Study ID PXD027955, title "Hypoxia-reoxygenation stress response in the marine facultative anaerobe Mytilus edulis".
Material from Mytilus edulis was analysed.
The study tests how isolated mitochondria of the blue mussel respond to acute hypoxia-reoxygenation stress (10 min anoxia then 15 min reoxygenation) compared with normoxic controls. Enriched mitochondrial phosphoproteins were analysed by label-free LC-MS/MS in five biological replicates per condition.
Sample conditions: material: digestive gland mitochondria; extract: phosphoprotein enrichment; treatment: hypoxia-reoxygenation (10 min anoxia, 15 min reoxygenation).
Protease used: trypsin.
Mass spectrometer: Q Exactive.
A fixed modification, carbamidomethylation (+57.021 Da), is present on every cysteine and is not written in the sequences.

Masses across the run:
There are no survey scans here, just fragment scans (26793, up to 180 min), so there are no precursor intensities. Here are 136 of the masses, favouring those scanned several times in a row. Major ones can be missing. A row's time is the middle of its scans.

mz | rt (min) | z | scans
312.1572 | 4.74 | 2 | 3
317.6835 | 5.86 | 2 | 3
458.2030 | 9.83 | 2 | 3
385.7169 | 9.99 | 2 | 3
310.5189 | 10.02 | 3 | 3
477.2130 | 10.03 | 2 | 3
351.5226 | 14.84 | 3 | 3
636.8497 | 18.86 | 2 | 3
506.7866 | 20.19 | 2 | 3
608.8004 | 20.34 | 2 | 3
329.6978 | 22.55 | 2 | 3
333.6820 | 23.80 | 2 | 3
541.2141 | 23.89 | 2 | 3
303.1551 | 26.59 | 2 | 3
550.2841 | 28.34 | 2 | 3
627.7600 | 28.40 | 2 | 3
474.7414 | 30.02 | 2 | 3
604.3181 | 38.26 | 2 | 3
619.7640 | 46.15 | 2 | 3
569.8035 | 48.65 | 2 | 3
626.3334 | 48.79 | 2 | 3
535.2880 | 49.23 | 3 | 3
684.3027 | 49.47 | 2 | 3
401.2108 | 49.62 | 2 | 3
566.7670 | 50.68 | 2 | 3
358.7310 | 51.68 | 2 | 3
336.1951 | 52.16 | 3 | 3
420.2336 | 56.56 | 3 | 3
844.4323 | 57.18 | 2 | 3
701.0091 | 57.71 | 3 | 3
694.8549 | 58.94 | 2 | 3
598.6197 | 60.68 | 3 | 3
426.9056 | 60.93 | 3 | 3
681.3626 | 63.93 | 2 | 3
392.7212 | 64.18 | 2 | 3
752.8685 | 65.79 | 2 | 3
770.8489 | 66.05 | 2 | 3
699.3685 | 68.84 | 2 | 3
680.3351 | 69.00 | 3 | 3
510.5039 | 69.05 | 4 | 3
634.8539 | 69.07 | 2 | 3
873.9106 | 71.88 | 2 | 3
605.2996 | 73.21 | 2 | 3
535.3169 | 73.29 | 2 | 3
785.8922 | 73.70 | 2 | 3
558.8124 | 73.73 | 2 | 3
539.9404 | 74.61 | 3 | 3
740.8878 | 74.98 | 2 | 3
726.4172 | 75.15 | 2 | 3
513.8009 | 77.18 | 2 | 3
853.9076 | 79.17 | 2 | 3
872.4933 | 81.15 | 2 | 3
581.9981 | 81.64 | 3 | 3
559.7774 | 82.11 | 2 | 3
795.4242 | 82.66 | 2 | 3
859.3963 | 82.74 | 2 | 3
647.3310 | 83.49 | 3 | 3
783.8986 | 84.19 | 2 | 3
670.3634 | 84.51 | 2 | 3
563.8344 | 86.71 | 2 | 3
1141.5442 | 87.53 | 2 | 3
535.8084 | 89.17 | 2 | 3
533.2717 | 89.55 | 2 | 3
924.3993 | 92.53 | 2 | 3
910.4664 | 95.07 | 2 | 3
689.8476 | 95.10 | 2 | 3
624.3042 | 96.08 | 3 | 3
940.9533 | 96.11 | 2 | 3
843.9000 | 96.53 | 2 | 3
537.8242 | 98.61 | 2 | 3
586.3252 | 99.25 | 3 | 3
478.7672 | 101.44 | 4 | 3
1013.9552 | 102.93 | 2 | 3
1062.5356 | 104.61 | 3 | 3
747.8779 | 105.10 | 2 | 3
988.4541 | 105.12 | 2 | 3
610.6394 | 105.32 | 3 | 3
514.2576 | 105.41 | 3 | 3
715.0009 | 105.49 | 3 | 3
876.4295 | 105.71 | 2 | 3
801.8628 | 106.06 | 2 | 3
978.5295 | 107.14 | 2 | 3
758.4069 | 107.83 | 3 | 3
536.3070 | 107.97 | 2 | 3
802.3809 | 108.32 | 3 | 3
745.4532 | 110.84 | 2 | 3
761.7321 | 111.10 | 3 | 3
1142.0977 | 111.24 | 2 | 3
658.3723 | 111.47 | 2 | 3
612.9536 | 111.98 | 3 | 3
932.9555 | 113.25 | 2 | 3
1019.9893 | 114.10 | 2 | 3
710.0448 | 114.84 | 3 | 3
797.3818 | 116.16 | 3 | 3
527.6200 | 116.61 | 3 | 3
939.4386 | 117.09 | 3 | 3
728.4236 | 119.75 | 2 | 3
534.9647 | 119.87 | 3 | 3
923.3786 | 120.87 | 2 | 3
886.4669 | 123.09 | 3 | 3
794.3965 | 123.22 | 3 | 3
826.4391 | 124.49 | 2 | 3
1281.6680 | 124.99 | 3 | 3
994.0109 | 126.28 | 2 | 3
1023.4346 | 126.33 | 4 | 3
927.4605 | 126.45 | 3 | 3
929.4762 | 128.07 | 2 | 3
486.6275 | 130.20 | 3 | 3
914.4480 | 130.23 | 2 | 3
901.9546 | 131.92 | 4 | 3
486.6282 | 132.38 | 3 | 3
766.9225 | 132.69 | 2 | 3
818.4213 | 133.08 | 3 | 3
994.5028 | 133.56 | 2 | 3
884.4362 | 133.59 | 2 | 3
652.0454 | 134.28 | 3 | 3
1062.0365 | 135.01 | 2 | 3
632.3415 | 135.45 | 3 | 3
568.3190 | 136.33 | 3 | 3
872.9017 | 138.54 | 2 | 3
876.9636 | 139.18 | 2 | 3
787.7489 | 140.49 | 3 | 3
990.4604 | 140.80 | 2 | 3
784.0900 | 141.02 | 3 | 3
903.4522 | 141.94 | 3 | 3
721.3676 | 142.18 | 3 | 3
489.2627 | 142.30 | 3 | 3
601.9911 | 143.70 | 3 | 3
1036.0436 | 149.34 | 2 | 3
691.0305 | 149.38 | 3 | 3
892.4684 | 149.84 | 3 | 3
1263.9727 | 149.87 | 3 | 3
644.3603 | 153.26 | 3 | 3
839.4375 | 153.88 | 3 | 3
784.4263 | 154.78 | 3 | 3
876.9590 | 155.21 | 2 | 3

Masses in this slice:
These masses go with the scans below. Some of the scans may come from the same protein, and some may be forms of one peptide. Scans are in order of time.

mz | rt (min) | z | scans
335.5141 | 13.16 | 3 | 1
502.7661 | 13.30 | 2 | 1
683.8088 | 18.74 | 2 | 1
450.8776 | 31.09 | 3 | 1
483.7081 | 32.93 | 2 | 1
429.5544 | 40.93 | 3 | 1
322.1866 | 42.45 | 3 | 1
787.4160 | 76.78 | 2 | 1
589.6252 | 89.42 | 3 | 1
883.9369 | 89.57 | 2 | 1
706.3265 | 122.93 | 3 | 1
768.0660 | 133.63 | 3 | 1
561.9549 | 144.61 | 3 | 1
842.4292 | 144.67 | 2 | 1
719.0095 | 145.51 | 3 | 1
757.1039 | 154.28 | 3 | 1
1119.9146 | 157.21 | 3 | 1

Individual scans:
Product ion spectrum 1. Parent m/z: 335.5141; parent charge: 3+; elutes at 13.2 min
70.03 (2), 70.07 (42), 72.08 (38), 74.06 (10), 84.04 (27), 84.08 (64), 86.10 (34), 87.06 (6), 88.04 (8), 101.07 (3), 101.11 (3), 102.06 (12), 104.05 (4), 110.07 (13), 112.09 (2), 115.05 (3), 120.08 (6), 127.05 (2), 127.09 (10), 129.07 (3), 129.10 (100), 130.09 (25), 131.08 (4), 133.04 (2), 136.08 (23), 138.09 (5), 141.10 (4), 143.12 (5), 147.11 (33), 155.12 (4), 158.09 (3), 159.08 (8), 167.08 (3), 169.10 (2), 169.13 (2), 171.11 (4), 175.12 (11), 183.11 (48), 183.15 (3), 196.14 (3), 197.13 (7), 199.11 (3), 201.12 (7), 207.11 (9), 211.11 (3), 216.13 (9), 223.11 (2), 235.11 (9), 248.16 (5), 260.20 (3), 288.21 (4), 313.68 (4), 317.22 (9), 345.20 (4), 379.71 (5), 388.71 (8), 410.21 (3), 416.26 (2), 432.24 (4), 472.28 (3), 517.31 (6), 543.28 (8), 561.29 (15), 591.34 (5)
Candidate: EVSKEDGLK, probability 99%
From: small monomeric GTPase (MEDL_8410, A0A8S3QD62)
Peak assignments: 129.10 -> y1-H2O+; 84.08 -> imm K-NH3; 72.08 -> imm V; 86.10 -> imm L/I; 147.11 -> y1+; 84.04 -> imm E-H2O; 130.09 -> y1-NH3+; 561.29 -> y5+; 102.06 -> a1+; 74.06 -> y1++; 317.22 -> y3+; 388.71 -> y7++; 543.28 -> y5-H2O+; 88.04 -> imm D; 201.12 -> a2+; 379.71 -> y7-H2O++; 345.20 -> y6++; 432.24 -> y4+; 260.20 -> y2+; 211.11 -> b2-H2O+; 101.11 -> imm K

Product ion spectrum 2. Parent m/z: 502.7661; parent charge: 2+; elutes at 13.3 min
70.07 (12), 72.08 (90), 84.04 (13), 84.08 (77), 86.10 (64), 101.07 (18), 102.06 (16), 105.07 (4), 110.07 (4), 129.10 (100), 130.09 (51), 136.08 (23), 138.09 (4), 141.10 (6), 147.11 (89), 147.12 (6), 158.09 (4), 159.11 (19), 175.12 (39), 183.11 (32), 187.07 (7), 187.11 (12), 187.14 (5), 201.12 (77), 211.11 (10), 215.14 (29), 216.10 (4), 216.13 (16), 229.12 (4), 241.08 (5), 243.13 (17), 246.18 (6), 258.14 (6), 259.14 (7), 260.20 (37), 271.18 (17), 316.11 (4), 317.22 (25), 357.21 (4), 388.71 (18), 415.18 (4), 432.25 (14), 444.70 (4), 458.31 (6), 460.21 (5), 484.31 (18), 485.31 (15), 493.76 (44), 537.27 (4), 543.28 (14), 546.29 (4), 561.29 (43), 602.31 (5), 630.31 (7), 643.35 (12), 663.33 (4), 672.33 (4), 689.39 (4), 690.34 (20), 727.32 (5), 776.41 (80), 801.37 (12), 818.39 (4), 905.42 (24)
The same neutral mass as scan 1, in a different charge state and at about the same time. Recurring here: that scan's y1+, y2+, y3+, y4+, y5+ and y7++.
Candidate: EVSKEDGLK, probability 99%
From: small monomeric GTPase (MEDL_8410, A0A8S3QD62)
Peak assignments: 129.10 -> y1-H2O+; 72.08 -> imm V; 147.11 -> y1+; 776.41 -> y7+; 84.08 -> imm K-NH3; 201.12 -> a2+; 86.10 -> imm L/I; 130.09 -> y1-NH3+; 493.76 -> p-H2O++; 561.29 -> y5+; 260.20 -> y2+; 317.22 -> y3+; 159.11 -> int VS-CO; 388.71 -> y7++; 216.13 -> int SK; 102.06 -> a1+; 432.25 -> y4+; 543.28 -> y5-H2O+; 84.04 -> imm E-H2O; 187.11 -> int VS; 211.11 -> b2-H2O+; 258.14 -> int KE; 460.21 -> int SKED; 727.32 -> b7-H2O+; 415.18 -> int EDGL; 689.39 -> y6+; 229.12 -> b2+

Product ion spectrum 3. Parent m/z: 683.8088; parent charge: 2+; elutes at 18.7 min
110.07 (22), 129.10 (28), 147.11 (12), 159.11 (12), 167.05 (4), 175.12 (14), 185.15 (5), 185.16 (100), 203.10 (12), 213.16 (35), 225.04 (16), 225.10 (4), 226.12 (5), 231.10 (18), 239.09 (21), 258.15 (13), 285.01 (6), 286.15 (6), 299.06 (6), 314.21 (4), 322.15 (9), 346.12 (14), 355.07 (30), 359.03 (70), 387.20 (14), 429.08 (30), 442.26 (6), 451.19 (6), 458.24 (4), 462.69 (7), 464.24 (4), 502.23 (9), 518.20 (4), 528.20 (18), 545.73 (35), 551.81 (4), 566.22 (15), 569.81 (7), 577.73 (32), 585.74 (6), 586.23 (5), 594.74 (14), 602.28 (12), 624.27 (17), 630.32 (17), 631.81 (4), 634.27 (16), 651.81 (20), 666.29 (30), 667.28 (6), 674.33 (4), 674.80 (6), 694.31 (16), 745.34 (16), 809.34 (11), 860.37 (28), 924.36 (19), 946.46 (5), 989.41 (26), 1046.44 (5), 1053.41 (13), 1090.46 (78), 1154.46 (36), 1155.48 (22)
Candidate: VITEDDKDEM(ox)R, probability 99%
From: Major facilitator superfamily (MFS) profile domain-containing protein (MEDL_10382, A0A8S3QGH7)
Peak assignments: 185.16 -> a2+; 1090.46 -> y9-CH4SO+; 1154.46 -> y9+; 545.73 -> y9-CH4SO++; 213.16 -> b2+; 577.73 -> y9++; 860.37 -> y7-CH4SO+; 989.41 -> y8-CH4SO+; 651.81 -> p-CH4SO++; 924.36 -> y7+; 630.32 -> y5-CH4SO+; 745.34 -> y6-CH4SO+; 694.31 -> y5+; 634.27 -> y10++; 566.22 -> y4+; 175.12 -> y1+; 387.20 -> y3-CH4SO+; 346.12 -> int TED; 1053.41 -> y8+; 258.15 -> y2-CH4SO+; 602.28 -> y10-CH4SO++; 809.34 -> y6+; 322.15 -> y2+; 462.69 -> y7++; 451.19 -> y3+; 674.80 -> p-H2O++; 314.21 -> b3+; 518.20 -> y8-H2O++

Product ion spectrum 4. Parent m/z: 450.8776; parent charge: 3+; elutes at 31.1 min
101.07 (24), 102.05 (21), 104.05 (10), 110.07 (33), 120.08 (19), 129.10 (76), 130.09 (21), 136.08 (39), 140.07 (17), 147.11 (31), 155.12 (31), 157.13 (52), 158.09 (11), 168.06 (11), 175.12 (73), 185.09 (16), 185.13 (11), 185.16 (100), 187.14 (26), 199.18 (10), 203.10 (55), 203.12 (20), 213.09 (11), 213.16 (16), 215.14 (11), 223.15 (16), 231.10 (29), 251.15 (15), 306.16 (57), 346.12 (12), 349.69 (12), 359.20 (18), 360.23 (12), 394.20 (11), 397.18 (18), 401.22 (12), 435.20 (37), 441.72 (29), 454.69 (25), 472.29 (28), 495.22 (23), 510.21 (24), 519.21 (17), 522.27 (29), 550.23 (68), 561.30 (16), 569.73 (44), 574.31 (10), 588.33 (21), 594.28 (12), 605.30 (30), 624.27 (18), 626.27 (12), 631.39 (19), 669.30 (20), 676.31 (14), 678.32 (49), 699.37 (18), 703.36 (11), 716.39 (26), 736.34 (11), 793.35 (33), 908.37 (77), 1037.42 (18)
Compared with scan 3, the neutral mass is about 15.99 Da lighter. Recurring here: that scan's b2+ and y1+. Moved by the same mass: that scan's y2+ to 306.16, y3+ to 435.20, y4+ to 550.23, y5+ to 678.32, y6+ to 793.35.
Candidate: VITEDDKDEMR, probability 99%
From: Major facilitator superfamily (MFS) profile domain-containing protein (MEDL_10382, A0A8S3QGH7)
Peak assignments: 185.16 -> a2+; 908.37 -> y7+; 175.12 -> y1+; 550.23 -> y4+; 306.16 -> y2+; 203.10 -> int TE-CO; 678.32 -> y5+; 569.73 -> y9++; 435.20 -> y3+; 793.35 -> y6+; 231.10 -> int TE; 187.14 -> int IT-CO; 454.69 -> y7++; 510.21 -> y8-H2O++; 102.05 -> imm E; 397.18 -> y6++; 1037.42 -> y8+; 519.21 -> y8++; 213.16 -> b2+; 346.12 -> int TED; 158.09 -> y1-NH3+; 213.09 -> int TE-H2O; 215.14 -> int IT; 104.05 -> imm M

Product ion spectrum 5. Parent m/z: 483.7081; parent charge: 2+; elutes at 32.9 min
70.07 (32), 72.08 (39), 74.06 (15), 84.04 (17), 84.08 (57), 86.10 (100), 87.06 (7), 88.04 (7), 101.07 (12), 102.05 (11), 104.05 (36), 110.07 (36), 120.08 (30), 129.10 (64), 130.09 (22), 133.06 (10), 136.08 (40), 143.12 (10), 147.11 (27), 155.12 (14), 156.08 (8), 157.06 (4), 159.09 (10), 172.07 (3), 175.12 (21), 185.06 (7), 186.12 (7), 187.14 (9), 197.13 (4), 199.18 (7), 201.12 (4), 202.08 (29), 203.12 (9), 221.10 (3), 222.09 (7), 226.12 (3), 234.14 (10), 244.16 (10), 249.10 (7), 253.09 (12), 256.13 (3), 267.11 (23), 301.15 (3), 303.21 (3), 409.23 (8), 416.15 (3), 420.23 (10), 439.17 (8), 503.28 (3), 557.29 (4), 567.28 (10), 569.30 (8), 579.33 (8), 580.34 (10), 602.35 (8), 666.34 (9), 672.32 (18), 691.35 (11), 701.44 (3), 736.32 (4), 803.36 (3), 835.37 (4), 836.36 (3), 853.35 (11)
Candidate: MYDHWSK, probability 99%
From: MACPF domain-containing protein (MEDL_24125, A0A8S3RP37)
Peak assignments: 129.10 -> y1-H2O+; 84.08 -> imm K-NH3; 136.08 -> imm Y; 104.05 -> imm M; 110.07 -> imm H; 147.11 -> y1+; 267.11 -> a2+; 130.09 -> y1-NH3+; 672.32 -> y5+; 234.14 -> y2+; 159.09 -> imm W; 420.23 -> y3+; 439.17 -> int DHW; 88.04 -> imm D; 835.37 -> y6+; 557.29 -> y4+; 416.15 -> int YDH

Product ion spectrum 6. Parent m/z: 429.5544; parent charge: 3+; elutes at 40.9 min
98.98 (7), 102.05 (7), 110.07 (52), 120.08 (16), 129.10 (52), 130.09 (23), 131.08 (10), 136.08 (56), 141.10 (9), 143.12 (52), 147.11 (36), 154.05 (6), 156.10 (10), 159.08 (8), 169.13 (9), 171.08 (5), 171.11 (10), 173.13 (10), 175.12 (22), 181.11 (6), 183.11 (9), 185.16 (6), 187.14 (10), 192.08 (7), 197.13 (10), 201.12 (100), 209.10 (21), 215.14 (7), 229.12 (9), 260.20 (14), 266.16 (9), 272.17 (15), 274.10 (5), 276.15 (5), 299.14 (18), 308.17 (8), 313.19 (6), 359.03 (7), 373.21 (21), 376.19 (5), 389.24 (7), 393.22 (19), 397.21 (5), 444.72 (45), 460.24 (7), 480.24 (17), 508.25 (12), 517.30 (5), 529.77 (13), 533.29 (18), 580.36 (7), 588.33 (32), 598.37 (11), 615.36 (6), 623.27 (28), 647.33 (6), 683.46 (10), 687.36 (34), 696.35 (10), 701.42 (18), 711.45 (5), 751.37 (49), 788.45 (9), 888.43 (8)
Candidate: DIVAHKDDFAR, probability 99%
From: Major facilitator superfamily (MFS) profile domain-containing protein (MEDL_10382, A0A8S3QGH7)
Peak assignments: 201.12 -> a2+; 110.07 -> imm H; 751.37 -> y6+; 444.72 -> y7++; 623.27 -> y5+; 175.12 -> y1+; 393.22 -> y3+; 480.24 -> y8++; 120.08 -> imm F; 529.77 -> y9++; 508.25 -> y4+; 229.12 -> b2+; 888.43 -> y7+; 308.17 -> int VAH; 376.19 -> y6++

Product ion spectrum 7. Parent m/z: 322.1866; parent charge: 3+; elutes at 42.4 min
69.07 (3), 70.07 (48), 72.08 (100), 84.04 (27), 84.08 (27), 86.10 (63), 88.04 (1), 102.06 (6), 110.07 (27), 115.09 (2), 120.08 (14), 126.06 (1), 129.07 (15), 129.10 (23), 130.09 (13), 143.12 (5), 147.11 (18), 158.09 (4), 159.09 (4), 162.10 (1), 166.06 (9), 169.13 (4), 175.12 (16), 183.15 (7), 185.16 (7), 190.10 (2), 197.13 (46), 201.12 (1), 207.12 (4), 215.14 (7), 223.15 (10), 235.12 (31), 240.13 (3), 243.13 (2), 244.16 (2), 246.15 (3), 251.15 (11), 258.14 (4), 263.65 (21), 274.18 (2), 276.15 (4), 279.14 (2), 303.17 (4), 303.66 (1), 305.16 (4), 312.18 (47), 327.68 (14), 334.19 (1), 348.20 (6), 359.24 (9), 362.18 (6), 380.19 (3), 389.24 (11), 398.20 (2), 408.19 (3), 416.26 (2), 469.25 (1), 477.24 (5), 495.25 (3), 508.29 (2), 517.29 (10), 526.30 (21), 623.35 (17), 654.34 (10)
Candidate: EIVPHIEK, probability 99%
From: DHRS4 (MEDL_55336, A0A8S3UPU8)
Peak assignments: 72.08 -> imm V; 86.10 -> imm L/I; 70.07 -> imm P; 312.18 -> y5++; 197.13 -> int VP; 235.12 -> int PH; 84.08 -> imm K-NH3; 84.04 -> imm E-H2O; 110.07 -> imm H; 129.10 -> y1-H2O+; 263.65 -> y4++; 526.30 -> y4+; 147.11 -> y1+; 623.35 -> y5+; 130.09 -> y1-NH3+; 251.15 -> int HI; 389.24 -> y3+; 223.15 -> int HI-CO; 215.14 -> a2+; 348.20 -> int PHI; 102.06 -> a1+; 477.24 -> int PHIE; 303.17 -> y5-H2O++; 258.14 -> y2-H2O+; 276.15 -> y2+; 207.12 -> int PH-CO; 169.13 -> int VP-CO; 380.19 -> int HIE; 243.13 -> b2+; 508.29 -> y4-H2O+; 334.19 -> int VPH; 303.66 -> y5-NH3++

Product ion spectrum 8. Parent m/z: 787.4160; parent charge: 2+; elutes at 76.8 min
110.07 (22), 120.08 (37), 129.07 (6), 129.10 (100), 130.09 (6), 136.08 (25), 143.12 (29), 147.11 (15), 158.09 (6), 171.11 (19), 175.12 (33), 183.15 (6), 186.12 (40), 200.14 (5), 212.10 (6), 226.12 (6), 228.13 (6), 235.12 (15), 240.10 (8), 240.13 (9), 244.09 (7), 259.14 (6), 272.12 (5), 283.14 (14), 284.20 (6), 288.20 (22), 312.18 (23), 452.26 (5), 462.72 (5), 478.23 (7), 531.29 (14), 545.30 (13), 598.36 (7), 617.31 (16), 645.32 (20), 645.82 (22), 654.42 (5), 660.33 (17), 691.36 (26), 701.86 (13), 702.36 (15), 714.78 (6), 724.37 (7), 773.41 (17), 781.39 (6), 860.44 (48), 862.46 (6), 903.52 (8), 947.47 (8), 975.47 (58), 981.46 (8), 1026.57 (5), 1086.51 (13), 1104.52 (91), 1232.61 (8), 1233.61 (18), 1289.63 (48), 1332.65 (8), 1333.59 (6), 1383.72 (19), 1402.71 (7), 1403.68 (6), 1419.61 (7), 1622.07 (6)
Candidate: GLLGKEDSLENEIR isolated at M+1, probability 99%
From: CAMK1 (MEDL_66573, A0A8S3VBA8)
Peak assignments: 1104.52 -> y9+; 975.47 -> y8+; 1289.63 -> y11+; 860.44 -> y7+; 186.12 -> int GK; 175.12 -> y1+; 143.12 -> a2+; 645.82 -> y11++ 13C; 288.20 -> y2+; 645.32 -> y11++; 171.11 -> b2+; 1233.61 -> y10+ 13C; 660.33 -> y5+; 773.41 -> y6+; 702.36 -> y12++ 13C; 531.29 -> y4+; 1086.51 -> y9-H2O+; 701.86 -> y12++; 1232.61 -> y10+; 1402.71 -> y12+; 598.36 -> b6+; 244.09 -> int EN; 284.20 -> b3+; 158.09 -> y1-NH3+

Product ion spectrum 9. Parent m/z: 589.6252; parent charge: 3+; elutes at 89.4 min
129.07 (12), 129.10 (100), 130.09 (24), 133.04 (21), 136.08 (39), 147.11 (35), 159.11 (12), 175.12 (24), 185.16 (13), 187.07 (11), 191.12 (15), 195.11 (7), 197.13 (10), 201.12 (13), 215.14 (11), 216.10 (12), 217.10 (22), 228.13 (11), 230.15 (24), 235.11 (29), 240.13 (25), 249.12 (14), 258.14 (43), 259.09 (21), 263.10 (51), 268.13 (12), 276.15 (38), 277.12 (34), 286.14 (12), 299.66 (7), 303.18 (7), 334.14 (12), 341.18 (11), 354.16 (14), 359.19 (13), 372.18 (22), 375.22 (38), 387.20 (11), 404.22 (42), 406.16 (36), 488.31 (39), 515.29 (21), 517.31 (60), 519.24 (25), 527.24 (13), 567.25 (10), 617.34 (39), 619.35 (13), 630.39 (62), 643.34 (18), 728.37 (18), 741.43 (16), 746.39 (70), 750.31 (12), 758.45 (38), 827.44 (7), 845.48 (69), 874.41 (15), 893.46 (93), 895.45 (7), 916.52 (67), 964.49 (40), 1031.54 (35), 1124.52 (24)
Candidate: TKEGVQCAFEELVEK, probability 99%
From: small monomeric GTPase (MEDL_8410, A0A8S3QD62)
Peak assignments: 129.10 -> y1-H2O+; 893.46 -> y7+; 746.39 -> y6+; 258.14 -> b5++; 964.49 -> y8+; 488.31 -> y4+; 617.34 -> y5+; 375.22 -> y3+; 276.15 -> y2+; 406.16 -> int FEE; 147.11 -> y1+; 1124.52 -> y9+; 130.09 -> y1-NH3+; 230.15 -> b2+; 372.18 -> int EEL; 515.29 -> b5+; 133.04 -> imm C(cam); 643.34 -> b6+; 728.37 -> y6-H2O+; 874.41 -> b8+; 354.16 -> int EEL-H2O; 359.19 -> b3+; 268.13 -> int EGV-H2O; 286.14 -> int EGV; 341.18 -> b3-H2O+; 567.25 -> b10-NH3++

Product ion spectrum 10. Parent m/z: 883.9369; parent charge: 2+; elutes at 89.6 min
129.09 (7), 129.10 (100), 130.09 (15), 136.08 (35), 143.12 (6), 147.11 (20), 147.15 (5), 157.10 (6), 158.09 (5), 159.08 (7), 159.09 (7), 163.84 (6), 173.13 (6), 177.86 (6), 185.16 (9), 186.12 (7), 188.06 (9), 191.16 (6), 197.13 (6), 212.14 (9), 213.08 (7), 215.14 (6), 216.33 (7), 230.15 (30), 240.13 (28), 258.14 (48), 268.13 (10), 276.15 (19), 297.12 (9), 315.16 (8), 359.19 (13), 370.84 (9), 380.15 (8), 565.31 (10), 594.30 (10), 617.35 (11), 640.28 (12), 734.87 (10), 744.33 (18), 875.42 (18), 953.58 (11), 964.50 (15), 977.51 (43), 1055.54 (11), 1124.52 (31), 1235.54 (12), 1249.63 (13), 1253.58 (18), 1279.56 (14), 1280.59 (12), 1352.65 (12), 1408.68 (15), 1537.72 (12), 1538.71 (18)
The same neutral mass as scan 9, in a different charge state and at about the same time. Recurring here: that scan's b2+, b3+, y1+, y2+, y5+, y8+ and y9+.
Candidate: TKEGVQCAFEELVEK, probability 99%
From: small monomeric GTPase (MEDL_8410, A0A8S3QD62)
Peak assignments: 129.10 -> y1-H2O+; 258.14 -> y2-H2O+; 1124.52 -> y9+; 230.15 -> b2+; 147.11 -> y1+; 276.15 -> y2+; 875.42 -> p-NH3++; 964.50 -> y8+; 1408.68 -> y12+; 130.09 -> y1-NH3+; 1279.56 -> b11+; 359.19 -> b3+; 1235.54 -> y10-NH3+; 1537.72 -> y13+; 640.28 -> b11++; 617.35 -> y5+; 212.14 -> b2-H2O+; 315.16 -> int KEG

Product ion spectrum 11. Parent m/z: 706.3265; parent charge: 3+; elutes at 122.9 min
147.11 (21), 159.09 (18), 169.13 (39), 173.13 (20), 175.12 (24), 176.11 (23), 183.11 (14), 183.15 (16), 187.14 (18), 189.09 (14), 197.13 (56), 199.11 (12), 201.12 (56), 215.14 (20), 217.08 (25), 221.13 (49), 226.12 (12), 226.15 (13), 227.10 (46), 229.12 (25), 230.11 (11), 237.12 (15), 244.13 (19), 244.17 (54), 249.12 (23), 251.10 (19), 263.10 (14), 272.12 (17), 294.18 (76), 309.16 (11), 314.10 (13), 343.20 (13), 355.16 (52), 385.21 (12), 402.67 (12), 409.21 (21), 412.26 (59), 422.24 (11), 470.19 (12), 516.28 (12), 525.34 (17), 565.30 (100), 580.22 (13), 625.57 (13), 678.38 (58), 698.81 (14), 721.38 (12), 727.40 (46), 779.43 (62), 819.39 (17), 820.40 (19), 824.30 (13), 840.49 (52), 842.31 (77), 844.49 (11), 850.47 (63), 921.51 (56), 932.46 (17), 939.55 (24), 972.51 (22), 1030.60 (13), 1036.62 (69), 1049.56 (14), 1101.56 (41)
Candidate: FTDDTFDPEQAATIGVDFK, probability 99%
From: small monomeric GTPase (MEDL_8410, A0A8S3QD62)
Peak assignments: 565.30 -> y5+; 842.31 -> b7+; 294.18 -> y2+; 850.47 -> y8+; 779.43 -> y7+; 678.38 -> y6+; 921.51 -> y9+; 355.16 -> int PEQ; 221.13 -> a2+; 249.12 -> b2+; 409.21 -> y3+; 147.11 -> y1+; 244.13 -> int AAT; 272.12 -> int GVD; 1049.56 -> y10+; 824.30 -> b7-H2O+; 580.22 -> b5+; 516.28 -> y10-H2O++; 470.19 -> int DPEQ; 226.12 -> int AAT-H2O; 385.21 -> int IGVD

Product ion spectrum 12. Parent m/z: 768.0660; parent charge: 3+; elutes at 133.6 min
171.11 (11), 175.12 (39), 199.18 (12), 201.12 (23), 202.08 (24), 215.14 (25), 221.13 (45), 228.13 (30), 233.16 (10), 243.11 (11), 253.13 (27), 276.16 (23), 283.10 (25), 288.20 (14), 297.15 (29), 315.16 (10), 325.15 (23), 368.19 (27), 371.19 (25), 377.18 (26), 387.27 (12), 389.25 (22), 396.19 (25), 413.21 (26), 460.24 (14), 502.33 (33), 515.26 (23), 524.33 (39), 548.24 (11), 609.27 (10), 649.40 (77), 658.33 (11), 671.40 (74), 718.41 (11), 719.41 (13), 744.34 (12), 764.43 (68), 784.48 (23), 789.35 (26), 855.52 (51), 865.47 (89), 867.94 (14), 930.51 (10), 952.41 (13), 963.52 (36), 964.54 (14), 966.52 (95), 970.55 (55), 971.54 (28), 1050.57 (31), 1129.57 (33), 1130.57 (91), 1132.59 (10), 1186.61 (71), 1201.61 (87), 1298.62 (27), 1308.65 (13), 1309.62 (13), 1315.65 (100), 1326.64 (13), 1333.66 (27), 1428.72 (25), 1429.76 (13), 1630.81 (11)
Candidate: GLGNAFLSNINACDAIFHVIR, probability 99%
From: Obg-like ATPase 1 (MEDL_55039, A0A8S3UGN8)
Peak assignments: 1315.65 -> y11+; 1130.57 -> y9+; 1201.61 -> y10+; 671.40 -> y5+; 970.55 -> y8+; 855.52 -> y7+; 175.12 -> y1+; 524.33 -> y4+; 228.13 -> b3+; 297.15 -> int LSN-H2O; 1298.62 -> y11-NH3+; 413.21 -> b5+; 396.19 -> b5-NH3+; 1428.72 -> y12+; 784.48 -> y6+; 325.15 -> b4-NH3+; 288.20 -> y2+; 387.27 -> y3+; 658.33 -> y11++; 243.11 -> int GNA; 171.11 -> b2+; 315.16 -> int LSN

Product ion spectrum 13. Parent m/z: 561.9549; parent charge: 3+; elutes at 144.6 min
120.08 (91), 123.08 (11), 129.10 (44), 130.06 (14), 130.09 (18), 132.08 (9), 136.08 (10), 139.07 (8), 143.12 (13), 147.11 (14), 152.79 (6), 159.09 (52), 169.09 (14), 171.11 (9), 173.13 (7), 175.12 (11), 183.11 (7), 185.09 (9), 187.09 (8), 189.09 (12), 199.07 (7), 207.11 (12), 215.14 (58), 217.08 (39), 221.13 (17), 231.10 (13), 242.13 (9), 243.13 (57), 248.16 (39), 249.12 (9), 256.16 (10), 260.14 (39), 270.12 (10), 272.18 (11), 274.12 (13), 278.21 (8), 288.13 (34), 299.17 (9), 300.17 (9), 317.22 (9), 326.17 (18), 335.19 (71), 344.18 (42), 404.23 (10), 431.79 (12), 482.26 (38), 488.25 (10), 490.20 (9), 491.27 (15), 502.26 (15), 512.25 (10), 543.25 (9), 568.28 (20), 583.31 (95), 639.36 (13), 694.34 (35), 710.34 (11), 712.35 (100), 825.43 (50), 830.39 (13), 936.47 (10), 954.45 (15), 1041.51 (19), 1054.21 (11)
Candidate: LETWLSELETFSTK, probability 99%
From: small monomeric GTPase (MEDL_8410, A0A8S3QD62)
Peak assignments: 712.35 -> y6+; 583.31 -> y5+; 120.08 -> imm F; 335.19 -> y3+; 215.14 -> a2+; 243.13 -> b2+; 159.09 -> imm W; 825.43 -> y7+; 129.10 -> y1-H2O+; 344.18 -> b3+; 260.14 -> int TW-CO; 217.08 -> int SE; 248.16 -> y2+; 482.26 -> y4+; 694.34 -> y6-H2O+; 288.13 -> int TW; 1041.51 -> y9+; 130.09 -> y1-NH3+; 326.17 -> b3-H2O+; 221.13 -> int TF-CO; 147.11 -> y1+; 231.10 -> int ET; 189.09 -> int ST; 272.18 -> int WL-CO; 270.12 -> int TW-H2O; 512.25 -> b4-H2O+; 488.25 -> int TWLS; 936.47 -> y8-H2O+; 249.12 -> int TF; 300.17 -> int WL; 199.07 -> int SE-H2O

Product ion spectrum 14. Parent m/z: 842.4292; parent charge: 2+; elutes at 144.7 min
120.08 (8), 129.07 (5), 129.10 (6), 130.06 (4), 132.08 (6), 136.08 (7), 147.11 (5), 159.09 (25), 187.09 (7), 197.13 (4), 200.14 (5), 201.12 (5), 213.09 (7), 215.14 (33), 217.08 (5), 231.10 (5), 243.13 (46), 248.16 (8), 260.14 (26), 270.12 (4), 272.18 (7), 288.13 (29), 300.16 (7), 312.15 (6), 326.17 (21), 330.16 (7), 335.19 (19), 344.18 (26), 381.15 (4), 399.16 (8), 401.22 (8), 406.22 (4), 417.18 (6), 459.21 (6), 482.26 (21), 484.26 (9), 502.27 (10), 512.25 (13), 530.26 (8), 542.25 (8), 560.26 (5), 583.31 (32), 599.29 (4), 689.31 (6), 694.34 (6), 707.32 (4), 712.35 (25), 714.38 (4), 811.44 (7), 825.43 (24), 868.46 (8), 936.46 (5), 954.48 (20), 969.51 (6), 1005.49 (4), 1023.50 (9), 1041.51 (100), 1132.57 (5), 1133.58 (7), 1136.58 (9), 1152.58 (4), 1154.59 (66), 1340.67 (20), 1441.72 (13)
Same neutral mass as scan 13, in a different charge state and at about the same time. The peaks in common include scan 13's y1+, y2+, y3+, y4+, y5+, y6+, y7+ and y9+.
Candidate: LETWLSELETFSTK, probability 99%
From: small monomeric GTPase (MEDL_8410, A0A8S3QD62)
Peak assignments: 1041.51 -> y9+; 1154.59 -> y10+; 243.13 -> b2+; 215.14 -> a2+; 583.31 -> y5+; 288.13 -> int TW; 260.14 -> int TW-CO; 344.18 -> b3+; 712.35 -> y6+; 159.09 -> imm W; 825.43 -> y7+; 326.17 -> b3-H2O+; 482.26 -> y4+; 954.48 -> y8+; 1340.67 -> y11+; 335.19 -> y3+; 1441.72 -> y12+; 512.25 -> b4-H2O+; 502.27 -> a4+; 1023.50 -> y9-H2O+; 1136.58 -> y10-H2O+; 401.22 -> int TWL; 248.16 -> y2+; 120.08 -> imm F; 399.16 -> int ETW-H2O; 530.26 -> b4+; 330.16 -> int LSE; 213.09 -> int ET-H2O; 417.18 -> int ETW; 694.34 -> y6-H2O+; 459.21 -> int SELE; 129.10 -> y1-H2O+; 312.15 -> int LSE-H2O; 147.11 -> y1+; 201.12 -> int LS; 936.46 -> y8-H2O+; 217.08 -> int SE; 231.10 -> int ET; 270.12 -> int TW-H2O

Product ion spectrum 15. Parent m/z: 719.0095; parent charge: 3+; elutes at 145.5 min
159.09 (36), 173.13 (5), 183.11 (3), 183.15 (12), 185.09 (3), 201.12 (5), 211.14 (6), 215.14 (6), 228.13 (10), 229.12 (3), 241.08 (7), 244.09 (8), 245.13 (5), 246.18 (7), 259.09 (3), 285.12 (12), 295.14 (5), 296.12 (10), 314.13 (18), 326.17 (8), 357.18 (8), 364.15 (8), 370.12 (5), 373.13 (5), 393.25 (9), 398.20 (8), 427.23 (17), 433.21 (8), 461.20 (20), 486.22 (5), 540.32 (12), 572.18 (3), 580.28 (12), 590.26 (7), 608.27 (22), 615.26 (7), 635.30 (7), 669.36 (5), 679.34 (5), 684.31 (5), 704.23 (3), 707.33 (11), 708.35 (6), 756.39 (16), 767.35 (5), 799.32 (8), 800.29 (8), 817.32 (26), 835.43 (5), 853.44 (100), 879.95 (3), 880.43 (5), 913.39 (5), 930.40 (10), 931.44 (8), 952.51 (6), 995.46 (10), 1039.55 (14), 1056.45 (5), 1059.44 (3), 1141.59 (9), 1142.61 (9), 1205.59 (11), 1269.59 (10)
Candidate: LNEEESDIWSVPSEFFVK, probability 99%
From: Major facilitator superfamily (MFS) profile domain-containing protein (MEDL_10382, A0A8S3QGH7)
Peak assignments: 853.44 -> y7+; 159.09 -> imm W; 817.32 -> b7+; 608.27 -> int PSEFF; 461.20 -> int PSEF; 314.13 -> int PSE; 427.23 -> y7++; 756.39 -> y6+; 1039.55 -> y9+; 540.32 -> y4+; 707.33 -> int PSEFFV; 296.12 -> int PSE-H2O; 228.13 -> b2+; 930.40 -> b8+; 393.25 -> y3+; 800.29 -> b7-NH3+; 244.09 -> int NE; 364.15 -> int SEF; 799.32 -> b7-H2O+; 357.18 -> b3+; 615.26 -> b5+; 246.18 -> y2+; 241.08 -> int EE-H2O; 952.51 -> y8+; 669.36 -> y5+; 486.22 -> b4+; 373.13 -> int NEE; 201.12 -> int DI-CO; 835.43 -> y7-H2O+; 295.14 -> int FF; 185.09 -> int PS; 229.12 -> int DI; 259.09 -> int EE

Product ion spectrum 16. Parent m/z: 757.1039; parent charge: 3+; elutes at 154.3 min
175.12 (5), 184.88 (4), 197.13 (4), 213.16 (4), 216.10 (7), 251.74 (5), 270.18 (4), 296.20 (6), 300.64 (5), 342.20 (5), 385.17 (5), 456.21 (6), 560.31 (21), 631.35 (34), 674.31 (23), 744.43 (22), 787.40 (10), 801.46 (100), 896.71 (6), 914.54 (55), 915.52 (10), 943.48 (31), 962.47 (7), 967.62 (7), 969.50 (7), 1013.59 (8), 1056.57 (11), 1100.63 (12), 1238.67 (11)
Candidate: LGVPGTEAAFLLSVIGIANTIGR, probability 99%
From: Major facilitator superfamily (MFS) profile domain-containing protein (MEDL_10382, A0A8S3QGH7)
Peak assignments: 801.46 -> y8+; 914.54 -> y9+; 631.35 -> y6+; 943.48 -> b10+; 744.43 -> y7+; 560.31 -> y5+; 1100.63 -> y11+; 1238.67 -> b13-H2O+; 1056.57 -> b11+; 1013.59 -> y10+; 216.10 -> int NT; 456.21 -> int PGTEA; 385.17 -> int PGTE; 175.12 -> y1+; 270.18 -> b3+; 197.13 -> int VP; 213.16 -> int VI

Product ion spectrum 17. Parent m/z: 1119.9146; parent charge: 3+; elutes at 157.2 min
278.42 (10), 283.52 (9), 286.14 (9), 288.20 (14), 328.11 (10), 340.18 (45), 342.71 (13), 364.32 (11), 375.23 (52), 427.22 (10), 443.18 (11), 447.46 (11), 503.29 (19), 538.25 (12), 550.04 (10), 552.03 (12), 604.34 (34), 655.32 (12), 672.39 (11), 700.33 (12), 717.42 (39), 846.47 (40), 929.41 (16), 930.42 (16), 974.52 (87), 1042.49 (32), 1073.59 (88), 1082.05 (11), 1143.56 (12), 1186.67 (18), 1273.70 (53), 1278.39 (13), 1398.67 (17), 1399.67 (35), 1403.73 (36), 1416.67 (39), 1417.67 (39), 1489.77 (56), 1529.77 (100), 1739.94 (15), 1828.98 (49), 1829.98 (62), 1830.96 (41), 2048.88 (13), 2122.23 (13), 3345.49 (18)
Candidate: N(deam)GFPLDHFITTTALPELSESLVQELTQSIR, probability 85%
From: MACPF domain-containing protein (MEDL_24125, A0A8S3RP37)
Peak assignments: 1529.77 -> b14+; 1073.59 -> y9+; 974.52 -> y8+; 1829.98 -> y16+ 13C; 1489.77 -> y13+; 1273.70 -> y11+; 375.23 -> y3+; 1828.98 -> y16+; 340.18 -> int LPE; 846.47 -> y7+; 1417.67 -> b13+ 13C; 717.42 -> y6+; 1416.67 -> b13+; 1399.67 -> b13-NH3+; 604.34 -> y5+; 1042.49 -> b9+; 503.29 -> y4+; 1186.67 -> y10+; 1398.67 -> b13-H2O+; 930.42 -> b8+ 13C; 929.41 -> b8+; 288.20 -> y2+; 1143.56 -> b10+; 700.33 -> b13-NH3++; 427.22 -> int PELS

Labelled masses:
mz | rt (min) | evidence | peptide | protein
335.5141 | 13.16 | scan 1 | EVSKEDGLK | small monomeric GTPase (A0A8S3QD62)
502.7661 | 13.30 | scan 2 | EVSKEDGLK | small monomeric GTPase (A0A8S3QD62)
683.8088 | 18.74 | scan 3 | VITEDDKDEM(ox)R | Major facilitator superfamily (MFS) profile domain-containing protein (A0A8S3QGH7)
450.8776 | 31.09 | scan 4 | VITEDDKDEMR | Major facilitator superfamily (MFS) profile domain-containing protein (A0A8S3QGH7)
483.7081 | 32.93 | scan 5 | MYDHWSK | MACPF domain-containing protein (A0A8S3RP37)
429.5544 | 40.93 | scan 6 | DIVAHKDDFAR | Major facilitator superfamily (MFS) profile domain-containing protein (A0A8S3QGH7)
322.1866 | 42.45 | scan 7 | EIVPHIEK | DHRS4 (A0A8S3UPU8)
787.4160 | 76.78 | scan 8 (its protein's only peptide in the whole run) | GLLGKEDSLENEIR isolated at M+1 | CAMK1 (A0A8S3VBA8) (rests on one peptide)
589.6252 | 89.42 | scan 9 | TKEGVQCAFEELVEK | small monomeric GTPase (A0A8S3QD62)
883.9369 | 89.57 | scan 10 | TKEGVQCAFEELVEK | small monomeric GTPase (A0A8S3QD62)
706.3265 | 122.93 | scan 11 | FTDDTFDPEQAATIGVDFK | small monomeric GTPase (A0A8S3QD62)
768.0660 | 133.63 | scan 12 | GLGNAFLSNINACDAIFHVIR | Obg-like ATPase 1 (A0A8S3UGN8)
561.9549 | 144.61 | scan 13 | LETWLSELETFSTK | small monomeric GTPase (A0A8S3QD62)
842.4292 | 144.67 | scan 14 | LETWLSELETFSTK | small monomeric GTPase (A0A8S3QD62)
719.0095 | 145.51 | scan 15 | LNEEESDIWSVPSEFFVK | Major facilitator superfamily (MFS) profile domain-containing protein (A0A8S3QGH7)
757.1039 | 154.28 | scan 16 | LGVPGTEAAFLLSVIGIANTIGR | Major facilitator superfamily (MFS) profile domain-containing protein (A0A8S3QGH7)
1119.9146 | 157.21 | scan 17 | N(deam)GFPLDHFITTTALPELSESLVQELTQSIR | MACPF domain-containing protein (A0A8S3RP37)

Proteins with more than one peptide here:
- Scans 1, 2, 9, 10, 11, 13 and 14: 4 peptides of small monomeric GTPase (MEDL_8410, A0A8S3QD62). These scans cover residues 28-46, 99-112, 130-138 and 154-168 of its 203 residues.
- Scans 3, 4, 6, 15 and 16: 4 peptides of Major facilitator superfamily (MFS) profile domain-containing protein (MEDL_10382, A0A8S3QGH7). These scans cover residues 107-117, 158-175, 285-295 and 398-420 of its 576 residues.
- Scans 5 and 17: 2 peptides of MACPF domain-containing protein (MEDL_24125, A0A8S3RP37). These scans cover residues 100-106 and 310-339 of its 705 residues.